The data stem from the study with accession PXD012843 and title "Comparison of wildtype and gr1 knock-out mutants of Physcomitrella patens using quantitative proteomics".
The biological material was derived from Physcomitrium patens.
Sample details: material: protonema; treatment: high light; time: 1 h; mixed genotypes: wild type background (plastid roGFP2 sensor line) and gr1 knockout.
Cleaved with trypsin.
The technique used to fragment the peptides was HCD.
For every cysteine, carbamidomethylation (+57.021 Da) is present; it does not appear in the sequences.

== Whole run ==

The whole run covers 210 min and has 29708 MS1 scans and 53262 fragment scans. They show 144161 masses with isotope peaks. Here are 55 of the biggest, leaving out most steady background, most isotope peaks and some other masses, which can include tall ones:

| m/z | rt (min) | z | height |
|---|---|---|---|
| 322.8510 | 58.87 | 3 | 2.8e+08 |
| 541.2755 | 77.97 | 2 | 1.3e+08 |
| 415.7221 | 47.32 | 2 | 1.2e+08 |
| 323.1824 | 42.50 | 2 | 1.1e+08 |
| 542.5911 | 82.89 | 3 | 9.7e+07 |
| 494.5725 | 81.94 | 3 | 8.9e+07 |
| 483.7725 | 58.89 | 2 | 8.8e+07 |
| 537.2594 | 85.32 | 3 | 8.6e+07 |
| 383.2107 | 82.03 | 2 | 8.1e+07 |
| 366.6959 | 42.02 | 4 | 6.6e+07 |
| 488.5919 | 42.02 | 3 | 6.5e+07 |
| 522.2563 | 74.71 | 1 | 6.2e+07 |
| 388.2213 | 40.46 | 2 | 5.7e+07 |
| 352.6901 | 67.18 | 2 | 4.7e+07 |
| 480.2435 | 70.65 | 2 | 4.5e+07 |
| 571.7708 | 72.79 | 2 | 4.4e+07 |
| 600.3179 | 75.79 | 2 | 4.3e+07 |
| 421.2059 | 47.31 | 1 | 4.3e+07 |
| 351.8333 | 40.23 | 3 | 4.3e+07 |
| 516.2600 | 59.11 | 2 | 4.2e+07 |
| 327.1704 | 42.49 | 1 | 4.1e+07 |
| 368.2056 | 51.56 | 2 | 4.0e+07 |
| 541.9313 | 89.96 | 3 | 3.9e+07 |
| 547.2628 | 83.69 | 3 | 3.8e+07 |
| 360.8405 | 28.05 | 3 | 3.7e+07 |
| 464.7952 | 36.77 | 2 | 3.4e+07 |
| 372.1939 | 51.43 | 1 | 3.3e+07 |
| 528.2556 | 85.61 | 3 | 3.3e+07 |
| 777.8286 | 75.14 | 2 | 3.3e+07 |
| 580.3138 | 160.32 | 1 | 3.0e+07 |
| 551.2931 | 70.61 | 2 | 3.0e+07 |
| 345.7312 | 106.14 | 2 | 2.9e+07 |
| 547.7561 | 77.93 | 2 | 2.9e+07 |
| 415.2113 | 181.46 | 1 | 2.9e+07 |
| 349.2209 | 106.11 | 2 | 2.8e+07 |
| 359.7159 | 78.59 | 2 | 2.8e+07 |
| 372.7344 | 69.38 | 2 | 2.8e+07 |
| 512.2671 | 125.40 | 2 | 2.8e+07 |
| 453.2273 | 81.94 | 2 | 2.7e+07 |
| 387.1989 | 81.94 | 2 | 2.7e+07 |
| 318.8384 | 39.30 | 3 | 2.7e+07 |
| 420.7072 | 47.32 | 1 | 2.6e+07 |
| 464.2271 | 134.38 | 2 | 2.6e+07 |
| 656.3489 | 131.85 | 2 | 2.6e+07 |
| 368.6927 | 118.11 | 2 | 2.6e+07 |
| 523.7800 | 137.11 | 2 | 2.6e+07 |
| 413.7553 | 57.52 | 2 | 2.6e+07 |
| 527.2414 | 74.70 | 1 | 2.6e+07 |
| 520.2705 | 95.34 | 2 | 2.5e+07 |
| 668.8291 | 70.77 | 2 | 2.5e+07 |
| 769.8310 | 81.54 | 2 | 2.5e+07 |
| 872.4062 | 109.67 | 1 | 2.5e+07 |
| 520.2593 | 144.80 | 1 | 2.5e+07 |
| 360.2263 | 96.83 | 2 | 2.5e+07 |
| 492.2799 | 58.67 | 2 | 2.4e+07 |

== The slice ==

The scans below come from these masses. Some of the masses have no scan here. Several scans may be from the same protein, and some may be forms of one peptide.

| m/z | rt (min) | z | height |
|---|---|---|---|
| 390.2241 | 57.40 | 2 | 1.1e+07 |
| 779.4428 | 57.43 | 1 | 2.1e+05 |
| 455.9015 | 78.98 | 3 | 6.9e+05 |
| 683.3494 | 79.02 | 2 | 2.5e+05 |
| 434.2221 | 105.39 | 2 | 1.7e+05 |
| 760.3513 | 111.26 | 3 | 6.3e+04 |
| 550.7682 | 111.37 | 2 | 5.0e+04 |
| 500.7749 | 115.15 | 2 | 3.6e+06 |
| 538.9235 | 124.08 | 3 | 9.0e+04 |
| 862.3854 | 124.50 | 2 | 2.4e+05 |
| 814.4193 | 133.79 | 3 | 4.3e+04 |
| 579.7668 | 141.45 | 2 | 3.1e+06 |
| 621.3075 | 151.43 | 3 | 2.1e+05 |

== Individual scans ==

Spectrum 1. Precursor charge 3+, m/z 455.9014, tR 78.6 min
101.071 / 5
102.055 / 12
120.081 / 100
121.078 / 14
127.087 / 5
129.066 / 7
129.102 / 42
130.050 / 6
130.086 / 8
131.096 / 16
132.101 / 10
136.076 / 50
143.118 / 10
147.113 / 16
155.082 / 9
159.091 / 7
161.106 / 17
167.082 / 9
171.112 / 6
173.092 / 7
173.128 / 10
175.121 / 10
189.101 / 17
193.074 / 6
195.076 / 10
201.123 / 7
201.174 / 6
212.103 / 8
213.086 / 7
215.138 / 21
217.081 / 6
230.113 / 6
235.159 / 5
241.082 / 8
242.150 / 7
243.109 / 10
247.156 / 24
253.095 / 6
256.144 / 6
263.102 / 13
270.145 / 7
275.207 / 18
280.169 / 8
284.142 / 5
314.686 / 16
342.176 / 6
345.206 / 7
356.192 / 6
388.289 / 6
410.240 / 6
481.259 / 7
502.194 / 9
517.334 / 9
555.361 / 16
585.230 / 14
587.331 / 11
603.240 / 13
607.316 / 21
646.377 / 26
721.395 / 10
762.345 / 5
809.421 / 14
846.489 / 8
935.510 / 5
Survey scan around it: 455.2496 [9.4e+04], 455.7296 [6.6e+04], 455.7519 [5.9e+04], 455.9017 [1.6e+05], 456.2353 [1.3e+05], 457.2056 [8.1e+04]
Peptide call: QEFDTVEEIKK
Estimated confidence: firm, 99%
Lower-ranked matches: none in contention
Protein: Lipoxygenase (LOC112292817, A4ZFY7)
Fragment matches:
101.071 / 5 [a1]
102.055 / 12 [immonium E]
120.081 / 100 [immonium F]
121.078 / 14 [unassigned]
127.087 / 5 [unassigned]
129.066 / 7 [unassigned]
129.102 / 42 [y1-H2O]
130.050 / 6 [unassigned]
130.086 / 8 [y1-NH3]
131.096 / 16 [unassigned]
132.101 / 10 [unassigned]
136.076 / 50 [unassigned]
143.118 / 10 [unassigned]
147.113 / 16 [y1]
155.082 / 9 [unassigned]
159.091 / 7 [unassigned]
161.106 / 17 [unassigned]
167.082 / 9 [unassigned]
171.112 / 6 [unassigned]
173.092 / 7 [unassigned]
173.128 / 10 [unassigned]
175.121 / 10 [unassigned]
189.101 / 17 [unassigned]
193.074 / 6 [unassigned]
195.076 / 10 [unassigned]
201.123 / 7 [unassigned]
201.174 / 6 [unassigned]
212.103 / 8 [unassigned]
213.086 / 7 [unassigned]
215.138 / 21 [unassigned]
217.081 / 6 [unassigned]
230.113 / 6 [a2]
235.159 / 5 [unassigned]
241.082 / 8 [b2-NH3]
242.150 / 7 [unassigned]
243.109 / 10 [unassigned]
247.156 / 24 [unassigned]
253.095 / 6 [unassigned]
256.144 / 6 [unassigned]
263.102 / 13 [unassigned]
270.145 / 7 [unassigned]
275.207 / 18 [y2]
280.169 / 8 [unassigned]
284.142 / 5 [unassigned]
314.686 / 16 [y5-H2O²⁺]
342.176 / 6 [unassigned]
345.206 / 7 [unassigned]
356.192 / 6 [unassigned]
388.289 / 6 [y3]
410.240 / 6 [unassigned]
481.259 / 7 [y8²⁺]
502.194 / 9 [b4-H2O]
517.334 / 9 [y4]
555.361 / 16 [unassigned]
585.230 / 14 [unassigned]
587.331 / 11 [unassigned]
603.240 / 13 [b5-H2O]
607.316 / 21 [unassigned]
646.377 / 26 [y5]
721.395 / 10 [unassigned]
762.345 / 5 [unassigned]
809.421 / 14 [unassigned]
846.489 / 8 [y7]
935.510 / 5 [unassigned]

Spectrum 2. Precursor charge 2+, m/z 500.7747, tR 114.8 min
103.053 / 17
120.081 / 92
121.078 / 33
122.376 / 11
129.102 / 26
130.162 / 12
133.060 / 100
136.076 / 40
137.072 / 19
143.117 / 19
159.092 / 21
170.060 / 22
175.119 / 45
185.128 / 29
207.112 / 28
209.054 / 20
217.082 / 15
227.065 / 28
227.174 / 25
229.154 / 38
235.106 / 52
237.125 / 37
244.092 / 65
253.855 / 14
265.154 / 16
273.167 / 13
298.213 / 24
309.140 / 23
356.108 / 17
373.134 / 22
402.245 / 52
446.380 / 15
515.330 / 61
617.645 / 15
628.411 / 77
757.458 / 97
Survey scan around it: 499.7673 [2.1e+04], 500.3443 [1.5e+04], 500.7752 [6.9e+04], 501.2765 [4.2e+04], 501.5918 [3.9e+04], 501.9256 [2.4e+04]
Peptide call: DQELINLR
Estimated confidence: firm, 99%
Lower-ranked matches: none in contention
Protein: Lipoxygenase (LOC112292817, A4ZFY7)
Fragment matches:
103.053 / 17 [unassigned]
120.081 / 92 [unassigned]
121.078 / 33 [unassigned]
122.376 / 11 [unassigned]
129.102 / 26 [unassigned]
130.162 / 12 [unassigned]
133.060 / 100 [unassigned]
136.076 / 40 [unassigned]
137.072 / 19 [unassigned]
143.117 / 19 [unassigned]
159.092 / 21 [unassigned]
170.060 / 22 [unassigned]
175.119 / 45 [y1]
185.128 / 29 [unassigned]
207.112 / 28 [unassigned]
209.054 / 20 [unassigned]
217.082 / 15 [unassigned]
227.065 / 28 [b2-NH3]
227.174 / 25 [unassigned]
229.154 / 38 [unassigned]
235.106 / 52 [unassigned]
237.125 / 37 [unassigned]
244.092 / 65 [b2]
253.855 / 14 [unassigned]
265.154 / 16 [unassigned]
273.167 / 13 [unassigned]
298.213 / 24 [unassigned]
309.140 / 23 [unassigned]
356.108 / 17 [b3-NH3]
373.134 / 22 [b3]
402.245 / 52 [y3]
446.380 / 15 [unassigned]
515.330 / 61 [y4]
617.645 / 15 [unassigned]
628.411 / 77 [y5]
757.458 / 97 [y6]

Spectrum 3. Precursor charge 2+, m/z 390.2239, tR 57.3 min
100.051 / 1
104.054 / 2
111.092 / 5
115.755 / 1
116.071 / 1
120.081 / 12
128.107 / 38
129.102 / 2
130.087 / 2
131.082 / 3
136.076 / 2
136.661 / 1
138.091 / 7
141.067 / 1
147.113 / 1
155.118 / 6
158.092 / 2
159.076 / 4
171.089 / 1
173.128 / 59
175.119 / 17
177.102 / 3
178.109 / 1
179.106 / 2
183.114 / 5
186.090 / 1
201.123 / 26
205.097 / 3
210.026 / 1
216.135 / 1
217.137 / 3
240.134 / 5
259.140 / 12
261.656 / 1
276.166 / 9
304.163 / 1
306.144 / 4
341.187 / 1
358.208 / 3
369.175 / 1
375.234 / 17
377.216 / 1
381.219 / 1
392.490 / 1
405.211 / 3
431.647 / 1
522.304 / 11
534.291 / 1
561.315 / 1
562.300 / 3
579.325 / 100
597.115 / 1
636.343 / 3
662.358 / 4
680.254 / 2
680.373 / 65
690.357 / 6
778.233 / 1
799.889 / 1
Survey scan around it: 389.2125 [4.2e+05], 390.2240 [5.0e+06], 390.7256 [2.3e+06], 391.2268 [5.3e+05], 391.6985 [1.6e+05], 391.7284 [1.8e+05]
Peptide call: VTGFVTR
Estimated confidence: firm, 99%
Lower-ranked matches: none in contention
Protein: Lipoxygenase (LOC112292817, A4ZFY7)
Fragment matches:
100.051 / 1 [unassigned]
104.054 / 2 [unassigned]
111.092 / 5 [unassigned]
115.755 / 1 [unassigned]
116.071 / 1 [unassigned]
120.081 / 12 [immonium F]
128.107 / 38 [unassigned]
129.102 / 2 [unassigned]
130.087 / 2 [unassigned]
131.082 / 3 [int. TG-CO]
136.076 / 2 [unassigned]
136.661 / 1 [unassigned]
138.091 / 7 [unassigned]
141.067 / 1 [int. TG-H2O]
147.113 / 1 [unassigned]
155.118 / 6 [unassigned]
158.092 / 2 [y1-NH3]
159.076 / 4 [int. TG]
171.089 / 1 [unassigned]
173.128 / 59 [a2]
175.119 / 17 [y1]
177.102 / 3 [int. GF-CO]
178.109 / 1 [unassigned]
179.106 / 2 [unassigned]
183.114 / 5 [b2-H2O]
186.090 / 1 [unassigned]
201.123 / 26 [b2]
205.097 / 3 [int. GF]
210.026 / 1 [unassigned]
216.135 / 1 [unassigned]
217.137 / 3 [unassigned]
240.134 / 5 [b3-H2O]
259.140 / 12 [y2-NH3]
261.656 / 1 [y4²⁺]
276.166 / 9 [y2]
304.163 / 1 [int. GFV]
306.144 / 4 [int. TGF]
341.187 / 1 [unassigned]
358.208 / 3 [y3-NH3]
369.175 / 1 [unassigned]
375.234 / 17 [y3]
377.216 / 1 [a4]
381.219 / 1 [precursor-H2O²⁺]
392.490 / 1 [unassigned]
405.211 / 3 [b4]
431.647 / 1 [unassigned]
522.304 / 11 [y4]
534.291 / 1 [unassigned]
561.315 / 1 [y5-H2O]
562.300 / 3 [y5-NH3]
579.325 / 100 [y5]
597.115 / 1 [unassigned]
636.343 / 3 [unassigned]
662.358 / 4 [y6-H2O]
680.254 / 2 [unassigned]
680.373 / 65 [y6]
690.357 / 6 [unassigned]
778.233 / 1 [unassigned]
799.889 / 1 [unassigned]

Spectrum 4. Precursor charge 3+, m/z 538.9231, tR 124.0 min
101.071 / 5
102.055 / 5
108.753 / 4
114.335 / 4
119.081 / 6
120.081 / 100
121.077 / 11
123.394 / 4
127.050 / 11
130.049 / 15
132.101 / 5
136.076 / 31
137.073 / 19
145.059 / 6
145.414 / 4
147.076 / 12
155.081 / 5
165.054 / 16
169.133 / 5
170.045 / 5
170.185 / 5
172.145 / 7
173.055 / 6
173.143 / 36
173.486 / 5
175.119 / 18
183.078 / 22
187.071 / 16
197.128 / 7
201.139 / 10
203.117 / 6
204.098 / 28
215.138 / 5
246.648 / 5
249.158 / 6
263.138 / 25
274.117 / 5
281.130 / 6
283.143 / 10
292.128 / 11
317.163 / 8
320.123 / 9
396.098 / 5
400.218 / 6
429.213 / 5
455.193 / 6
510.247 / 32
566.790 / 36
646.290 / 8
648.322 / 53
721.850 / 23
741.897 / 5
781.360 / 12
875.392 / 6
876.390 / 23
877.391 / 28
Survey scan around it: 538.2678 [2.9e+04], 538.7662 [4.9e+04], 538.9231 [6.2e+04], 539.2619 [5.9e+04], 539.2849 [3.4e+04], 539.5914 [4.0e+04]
Peptide call: GDFYIPRDEAFER
Estimated confidence: good, 90%
Lower-ranked matches: none in contention
Protein: Lipoxygenase (LOC112292817, A4ZFY7)
Fragment matches:
101.071 / 5 [unassigned]
102.055 / 5 [immonium E]
108.753 / 4 [unassigned]
114.335 / 4 [unassigned]
119.081 / 6 [unassigned]
120.081 / 100 [immonium F]
121.077 / 11 [unassigned]
123.394 / 4 [unassigned]
127.050 / 11 [unassigned]
130.049 / 15 [unassigned]
132.101 / 5 [unassigned]
136.076 / 31 [immonium Y]
137.073 / 19 [unassigned]
145.059 / 6 [a2]
145.414 / 4 [unassigned]
147.076 / 12 [unassigned]
155.081 / 5 [unassigned]
165.054 / 16 [unassigned]
169.133 / 5 [unassigned]
170.045 / 5 [unassigned]
170.185 / 5 [unassigned]
172.145 / 7 [unassigned]
173.055 / 6 [b2]
173.143 / 36 [unassigned]
173.486 / 5 [unassigned]
175.119 / 18 [y1]
183.078 / 22 [unassigned]
187.071 / 16 [unassigned]
197.128 / 7 [unassigned]
201.139 / 10 [unassigned]
203.117 / 6 [unassigned]
204.098 / 28 [unassigned]
215.138 / 5 [unassigned]
246.648 / 5 [unassigned]
249.158 / 6 [unassigned]
263.138 / 25 [unassigned]
274.117 / 5 [unassigned]
281.130 / 6 [unassigned]
283.143 / 10 [unassigned]
292.128 / 11 [a3]
317.163 / 8 [unassigned]
320.123 / 9 [b3]
396.098 / 5 [unassigned]
400.218 / 6 [unassigned]
429.213 / 5 [unassigned]
455.193 / 6 [unassigned]
510.247 / 32 [y8²⁺]
566.790 / 36 [y9²⁺]
646.290 / 8 [unassigned]
648.322 / 53 [y10²⁺]
721.850 / 23 [y11²⁺]
741.897 / 5 [unassigned]
781.360 / 12 [unassigned]
875.392 / 6 [unassigned]
876.390 / 23 [unassigned]
877.391 / 28 [unassigned]

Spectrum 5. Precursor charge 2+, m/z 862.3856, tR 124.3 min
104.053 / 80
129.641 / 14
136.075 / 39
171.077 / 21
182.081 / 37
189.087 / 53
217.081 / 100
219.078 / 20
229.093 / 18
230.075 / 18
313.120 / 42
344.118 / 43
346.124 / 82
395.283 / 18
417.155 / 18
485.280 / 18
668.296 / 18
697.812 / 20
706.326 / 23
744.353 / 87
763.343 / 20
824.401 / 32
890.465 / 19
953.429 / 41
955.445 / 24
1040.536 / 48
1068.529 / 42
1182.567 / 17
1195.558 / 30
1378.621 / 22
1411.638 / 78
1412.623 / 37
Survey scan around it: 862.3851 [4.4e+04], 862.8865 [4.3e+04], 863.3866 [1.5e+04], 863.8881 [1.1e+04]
Peptide call: SEELERPNLGGNDMY
Estimated confidence: firm, 99%
Lower-ranked matches: none in contention
Protein: Lipoxygenase (LOC112292817, A4ZFY7)
Fragment matches:
104.053 / 80 [immonium M]
129.641 / 14 [unassigned]
136.075 / 39 [immonium Y]
171.077 / 21 [unassigned]
182.081 / 37 [y1]
189.087 / 53 [a2]
217.081 / 100 [b2]
219.078 / 20 [unassigned]
229.093 / 18 [int. GGN]
230.075 / 18 [int. ND]
313.120 / 42 [y2]
344.118 / 43 [int. GGND]
346.124 / 82 [b3]
395.283 / 18 [unassigned]
417.155 / 18 [unassigned]
485.280 / 18 [unassigned]
668.296 / 18 [unassigned]
697.812 / 20 [b13-NH3²⁺]
706.326 / 23 [b13²⁺]
744.353 / 87 [b6]
763.343 / 20 [unassigned]
824.401 / 32 [unassigned]
890.465 / 19 [unassigned]
953.429 / 41 [unassigned]
955.445 / 24 [b8]
1040.536 / 48 [a9]
1068.529 / 42 [b9]
1182.567 / 17 [b11]
1195.558 / 30 [unassigned]
1378.621 / 22 [unassigned]
1411.638 / 78 [b13]
1412.623 / 37 [unassigned]

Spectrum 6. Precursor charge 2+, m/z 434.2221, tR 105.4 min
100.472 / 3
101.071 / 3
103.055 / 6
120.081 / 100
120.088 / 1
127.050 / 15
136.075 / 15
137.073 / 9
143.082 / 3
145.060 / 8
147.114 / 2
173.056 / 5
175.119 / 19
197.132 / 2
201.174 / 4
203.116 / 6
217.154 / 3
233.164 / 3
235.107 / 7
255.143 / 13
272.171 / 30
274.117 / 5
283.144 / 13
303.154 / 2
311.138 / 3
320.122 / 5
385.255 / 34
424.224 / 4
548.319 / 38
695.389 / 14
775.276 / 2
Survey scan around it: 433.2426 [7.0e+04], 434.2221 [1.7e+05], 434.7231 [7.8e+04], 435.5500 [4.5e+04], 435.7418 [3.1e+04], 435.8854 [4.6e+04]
Relative to scan 4, the neutral mass is about 747.32 Da lighter. Recurring here: scan 4's b2, b3 and y1.
Peptide call: GDFYIPR
Estimated confidence: firm, 99%
Lower-ranked matches: none in contention
Protein: Lipoxygenase (LOC112292817, A4ZFY7)
Fragment matches:
100.472 / 3 [unassigned]
101.071 / 3 [unassigned]
103.055 / 6 [unassigned]
120.081 / 100 [immonium F]
120.088 / 1 [unassigned]
127.050 / 15 [unassigned]
136.075 / 15 [immonium Y]
137.073 / 9 [unassigned]
143.082 / 3 [unassigned]
145.060 / 8 [a2]
147.114 / 2 [unassigned]
173.056 / 5 [b2]
175.119 / 19 [y1]
197.132 / 2 [unassigned]
201.174 / 4 [unassigned]
203.116 / 6 [unassigned]
217.154 / 3 [unassigned]
233.164 / 3 [unassigned]
235.107 / 7 [unassigned]
255.143 / 13 [y2-NH3]
272.171 / 30 [y2]
274.117 / 5 [unassigned]
283.144 / 13 [int. FY-CO]
303.154 / 2 [unassigned]
311.138 / 3 [int. FY]
320.122 / 5 [b3]
385.255 / 34 [y3]
424.224 / 4 [int. FYI]
548.319 / 38 [y4]
695.389 / 14 [y5]
775.276 / 2 [unassigned]

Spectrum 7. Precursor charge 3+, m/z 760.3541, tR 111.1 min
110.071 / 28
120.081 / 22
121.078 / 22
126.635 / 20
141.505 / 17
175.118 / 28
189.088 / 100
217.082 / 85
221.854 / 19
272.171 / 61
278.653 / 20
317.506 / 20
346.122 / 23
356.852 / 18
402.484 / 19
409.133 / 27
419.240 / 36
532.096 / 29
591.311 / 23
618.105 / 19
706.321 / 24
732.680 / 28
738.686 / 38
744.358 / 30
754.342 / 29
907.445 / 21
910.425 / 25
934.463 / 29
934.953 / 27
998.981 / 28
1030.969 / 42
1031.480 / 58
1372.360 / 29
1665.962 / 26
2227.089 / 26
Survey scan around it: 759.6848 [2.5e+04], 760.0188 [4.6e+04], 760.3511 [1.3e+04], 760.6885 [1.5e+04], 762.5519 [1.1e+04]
Peptide call: SEELERPNLGGNDM(ox)YHFPR isolated at M+2
Estimated confidence: good, 90%
Lower-ranked matches: none in contention
Protein: Lipoxygenase (LOC112292817, A4ZFY7)
Fragment matches:
110.071 / 28 [immonium H]
120.081 / 22 [immonium F]
121.078 / 22 [unassigned]
126.635 / 20 [unassigned]
141.505 / 17 [unassigned]
175.118 / 28 [y1]
189.088 / 100 [a2]
217.082 / 85 [b2]
221.854 / 19 [unassigned]
272.171 / 61 [y2]
278.653 / 20 [y4²⁺]
317.506 / 20 [unassigned]
346.122 / 23 [b3]
356.852 / 18 [unassigned]
402.484 / 19 [unassigned]
409.133 / 27 [unassigned]
419.240 / 36 [y3]
532.096 / 29 [unassigned]
591.311 / 23 [unassigned]
618.105 / 19 [unassigned]
706.321 / 24 [b13²⁺]
732.680 / 28 [unassigned]
738.686 / 38 [unassigned]
744.358 / 30 [b6]
754.342 / 29 [unassigned]
907.445 / 21 [unassigned]
910.425 / 25 [unassigned]
934.463 / 29 [unassigned]
934.953 / 27 [unassigned]
998.981 / 28 [y17-CH4SO²⁺]
1030.969 / 42 [y17²⁺]
1031.480 / 58 [unassigned]
1372.360 / 29 [unassigned]
1665.962 / 26 [unassigned]
2227.089 / 26 [unassigned]

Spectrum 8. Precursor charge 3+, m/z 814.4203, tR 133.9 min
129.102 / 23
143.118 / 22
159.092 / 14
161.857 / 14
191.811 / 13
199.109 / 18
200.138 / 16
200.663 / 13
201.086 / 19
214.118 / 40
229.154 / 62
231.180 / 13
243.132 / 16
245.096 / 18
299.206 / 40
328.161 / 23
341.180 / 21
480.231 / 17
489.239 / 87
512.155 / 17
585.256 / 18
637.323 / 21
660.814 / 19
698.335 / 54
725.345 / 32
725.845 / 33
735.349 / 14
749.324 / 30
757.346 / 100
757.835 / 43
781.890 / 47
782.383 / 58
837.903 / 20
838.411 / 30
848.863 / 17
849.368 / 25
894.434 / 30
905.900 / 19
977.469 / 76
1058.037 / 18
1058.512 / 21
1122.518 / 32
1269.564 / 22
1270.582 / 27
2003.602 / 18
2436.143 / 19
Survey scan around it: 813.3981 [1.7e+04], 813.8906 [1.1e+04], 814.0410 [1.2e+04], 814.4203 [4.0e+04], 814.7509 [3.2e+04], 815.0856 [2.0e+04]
Peptide call: VGGINNVLPDKEDIPEQEQHPL
Estimated confidence: good, 90%
Lower-ranked matches: none in contention
Protein: Lipoxygenase (LOC112292817, A4ZFY7)
Fragment matches:
129.102 / 23 [a2]
143.118 / 22 [unassigned]
159.092 / 14 [unassigned]
161.857 / 14 [unassigned]
191.811 / 13 [unassigned]
199.109 / 18 [unassigned]
200.138 / 16 [unassigned]
200.663 / 13 [unassigned]
201.086 / 19 [unassigned]
214.118 / 40 [b3]
229.154 / 62 [y2]
231.180 / 13 [unassigned]
243.132 / 16 [unassigned]
245.096 / 18 [unassigned]
299.206 / 40 [unassigned]
328.161 / 23 [int. NNV]
341.180 / 21 [int. PDK]
480.231 / 17 [y8-H2O²⁺]
489.239 / 87 [y8²⁺]
512.155 / 17 [unassigned]
585.256 / 18 [unassigned]
637.323 / 21 [b7-NH3]
660.814 / 19 [unassigned]
698.335 / 54 [int. PDKEDI]
725.345 / 32 [unassigned]
725.845 / 33 [unassigned]
735.349 / 14 [unassigned]
749.324 / 30 [int. PEQEQH]
757.346 / 100 [unassigned]
757.835 / 43 [unassigned]
781.890 / 47 [unassigned]
782.383 / 58 [unassigned]
837.903 / 20 [y14²⁺]
838.411 / 30 [y14²⁺ M+1]
848.863 / 17 [unassigned]
849.368 / 25 [unassigned]
894.434 / 30 [y15²⁺]
905.900 / 19 [unassigned]
977.469 / 76 [y8]
1058.037 / 18 [y18²⁺]
1058.512 / 21 [unassigned]
1122.518 / 32 [unassigned]
1269.564 / 22 [unassigned]
1270.582 / 27 [unassigned]
2003.602 / 18 [unassigned]
2436.143 / 19 [unassigned]

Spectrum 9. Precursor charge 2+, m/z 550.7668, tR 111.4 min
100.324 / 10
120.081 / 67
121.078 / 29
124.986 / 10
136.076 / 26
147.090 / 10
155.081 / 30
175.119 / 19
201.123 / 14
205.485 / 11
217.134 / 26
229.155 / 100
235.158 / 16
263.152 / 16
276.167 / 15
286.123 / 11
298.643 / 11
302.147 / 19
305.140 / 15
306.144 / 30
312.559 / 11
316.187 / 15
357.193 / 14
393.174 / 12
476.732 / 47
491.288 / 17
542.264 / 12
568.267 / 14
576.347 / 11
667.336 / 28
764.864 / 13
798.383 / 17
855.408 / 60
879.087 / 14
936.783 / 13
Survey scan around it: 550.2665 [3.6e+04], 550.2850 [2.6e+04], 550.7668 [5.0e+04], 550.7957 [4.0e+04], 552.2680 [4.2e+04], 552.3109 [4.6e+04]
Peptide call: FPGMVYETR isolated at M+1
Estimated confidence: firm, 99%
Lower-ranked matches: none in contention
Protein: Lipoxygenase (LOC112292817, A4ZFY7)
Fragment matches:
100.324 / 10 [unassigned]
120.081 / 67 [immonium F]
121.078 / 29 [unassigned]
124.986 / 10 [unassigned]
136.076 / 26 [immonium Y]
147.090 / 10 [unassigned]
155.081 / 30 [int. PG]
175.119 / 19 [y1]
201.123 / 14 [unassigned]
205.485 / 11 [unassigned]
217.134 / 26 [a2]
229.155 / 100 [unassigned]
235.158 / 16 [unassigned]
263.152 / 16 [unassigned]
276.167 / 15 [y2]
286.123 / 11 [int. PGM]
298.643 / 11 [unassigned]
302.147 / 19 [b3]
305.140 / 15 [unassigned]
306.144 / 30 [unassigned]
312.559 / 11 [unassigned]
316.187 / 15 [unassigned]
357.193 / 14 [unassigned]
393.174 / 12 [unassigned]
476.732 / 47 [y8²⁺]
491.288 / 17 [unassigned]
542.264 / 12 [unassigned]
568.267 / 14 [y4]
576.347 / 11 [unassigned]
667.336 / 28 [y5]
764.864 / 13 [unassigned]
798.383 / 17 [y6]
855.408 / 60 [y7]
879.087 / 14 [unassigned]
936.783 / 13 [unassigned]

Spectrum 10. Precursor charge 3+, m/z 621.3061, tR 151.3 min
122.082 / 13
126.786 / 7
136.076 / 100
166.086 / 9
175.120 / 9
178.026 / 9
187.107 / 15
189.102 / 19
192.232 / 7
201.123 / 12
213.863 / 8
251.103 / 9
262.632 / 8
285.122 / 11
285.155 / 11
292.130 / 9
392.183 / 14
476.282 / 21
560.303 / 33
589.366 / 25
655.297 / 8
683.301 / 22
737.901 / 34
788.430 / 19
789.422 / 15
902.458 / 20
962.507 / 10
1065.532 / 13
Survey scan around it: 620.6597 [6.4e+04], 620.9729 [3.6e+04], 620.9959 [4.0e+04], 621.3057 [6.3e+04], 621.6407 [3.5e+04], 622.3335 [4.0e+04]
Peptide call: IYDYQIYNDLGNIEK isolated at M+1
Estimated confidence: good, 90%
Lower-ranked matches: none in contention
Protein: Lipoxygenase (LOC112292817, A4ZFY7)
Fragment matches:
122.082 / 13 [unassigned]
126.786 / 7 [unassigned]
136.076 / 100 [immonium Y]
166.086 / 9 [unassigned]
175.120 / 9 [unassigned]
178.026 / 9 [unassigned]
187.107 / 15 [unassigned]
189.102 / 19 [unassigned]
192.232 / 7 [unassigned]
201.123 / 12 [unassigned]
213.863 / 8 [unassigned]
251.103 / 9 [unassigned]
262.632 / 8 [unassigned]
285.122 / 11 [unassigned]
285.155 / 11 [int. LGN]
292.130 / 9 [int. YQ]
392.183 / 14 [b3]
476.282 / 21 [unassigned]
560.303 / 33 [y5]
589.366 / 25 [unassigned]
655.297 / 8 [unassigned]
683.301 / 22 [b5]
737.901 / 34 [unassigned]
788.430 / 19 [y7]
789.422 / 15 [unassigned]
902.458 / 20 [y8]
962.507 / 10 [unassigned]
1065.532 / 13 [y9]

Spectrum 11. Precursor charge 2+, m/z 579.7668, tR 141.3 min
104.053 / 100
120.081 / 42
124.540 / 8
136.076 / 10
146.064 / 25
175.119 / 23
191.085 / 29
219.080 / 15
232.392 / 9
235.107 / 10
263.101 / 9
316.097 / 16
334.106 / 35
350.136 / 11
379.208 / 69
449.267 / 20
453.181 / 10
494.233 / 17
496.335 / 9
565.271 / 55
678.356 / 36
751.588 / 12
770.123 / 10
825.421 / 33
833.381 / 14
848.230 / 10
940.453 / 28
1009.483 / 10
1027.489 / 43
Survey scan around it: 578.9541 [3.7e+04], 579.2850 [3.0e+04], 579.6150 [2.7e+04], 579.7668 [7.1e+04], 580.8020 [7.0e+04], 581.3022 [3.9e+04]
Peptide call: MSDFLADGFR
Estimated confidence: firm, 99%
Lower-ranked matches: none in contention
Protein: Lipoxygenase (LOC112292817, A4ZFY7)
Fragment matches:
104.053 / 100 [immonium M]
120.081 / 42 [immonium F]
124.540 / 8 [unassigned]
136.076 / 10 [unassigned]
146.064 / 25 [unassigned]
175.119 / 23 [y1]
191.085 / 29 [a2]
219.080 / 15 [b2]
232.392 / 9 [unassigned]
235.107 / 10 [int. DF-CO]
263.101 / 9 [int. DF]
316.097 / 16 [b3-H2O]
334.106 / 35 [b3]
350.136 / 11 [int. SDF]
379.208 / 69 [y3]
449.267 / 20 [unassigned]
453.181 / 10 [unassigned]
494.233 / 17 [y4]
496.335 / 9 [unassigned]
565.271 / 55 [y5]
678.356 / 36 [y6]
751.588 / 12 [unassigned]
770.123 / 10 [unassigned]
825.421 / 33 [y7]
833.381 / 14 [unassigned]
848.230 / 10 [unassigned]
940.453 / 28 [y8]
1009.483 / 10 [y9-H2O]
1027.489 / 43 [y9]

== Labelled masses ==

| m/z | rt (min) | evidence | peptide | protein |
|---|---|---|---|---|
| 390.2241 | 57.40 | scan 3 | VTGFVTR | Lipoxygenase (A4ZFY7) |
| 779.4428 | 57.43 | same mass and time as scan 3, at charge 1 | VTGFVTR | Lipoxygenase (A4ZFY7) |
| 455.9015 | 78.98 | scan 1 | QEFDTVEEIKK | Lipoxygenase (A4ZFY7) |
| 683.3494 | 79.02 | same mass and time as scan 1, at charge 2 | QEFDTVEEIKK | Lipoxygenase (A4ZFY7) |
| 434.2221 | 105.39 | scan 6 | GDFYIPR | Lipoxygenase (A4ZFY7) |
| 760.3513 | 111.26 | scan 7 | SEELERPNLGGNDM(ox)YHFPR isolated at M+2 | Lipoxygenase (A4ZFY7) |
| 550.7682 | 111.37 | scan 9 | FPGMVYETR isolated at M+1 | Lipoxygenase (A4ZFY7) |
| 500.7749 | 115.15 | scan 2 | DQELINLR | Lipoxygenase (A4ZFY7) |
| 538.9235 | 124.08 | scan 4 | GDFYIPRDEAFER | Lipoxygenase (A4ZFY7) |
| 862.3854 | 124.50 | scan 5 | SEELERPNLGGNDMY | Lipoxygenase (A4ZFY7) |
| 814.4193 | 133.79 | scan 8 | VGGINNVLPDKEDIPEQEQHPL | Lipoxygenase (A4ZFY7) |
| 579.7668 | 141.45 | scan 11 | MSDFLADGFR | Lipoxygenase (A4ZFY7) |
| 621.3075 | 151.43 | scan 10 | IYDYQIYNDLGNIEK isolated at M+1 | Lipoxygenase (A4ZFY7) |

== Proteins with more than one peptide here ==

- Scans 1, 2, 3, 4, 5, 6, 7, 8, 9, 10 and 11: 11 peptides of Lipoxygenase (LOC112292817, A4ZFY7). These scans cover residues 240-247, 260-293, 309-317, 321-333, 336-345, 355-361, 363-373 and 382-403 of its 938 residues.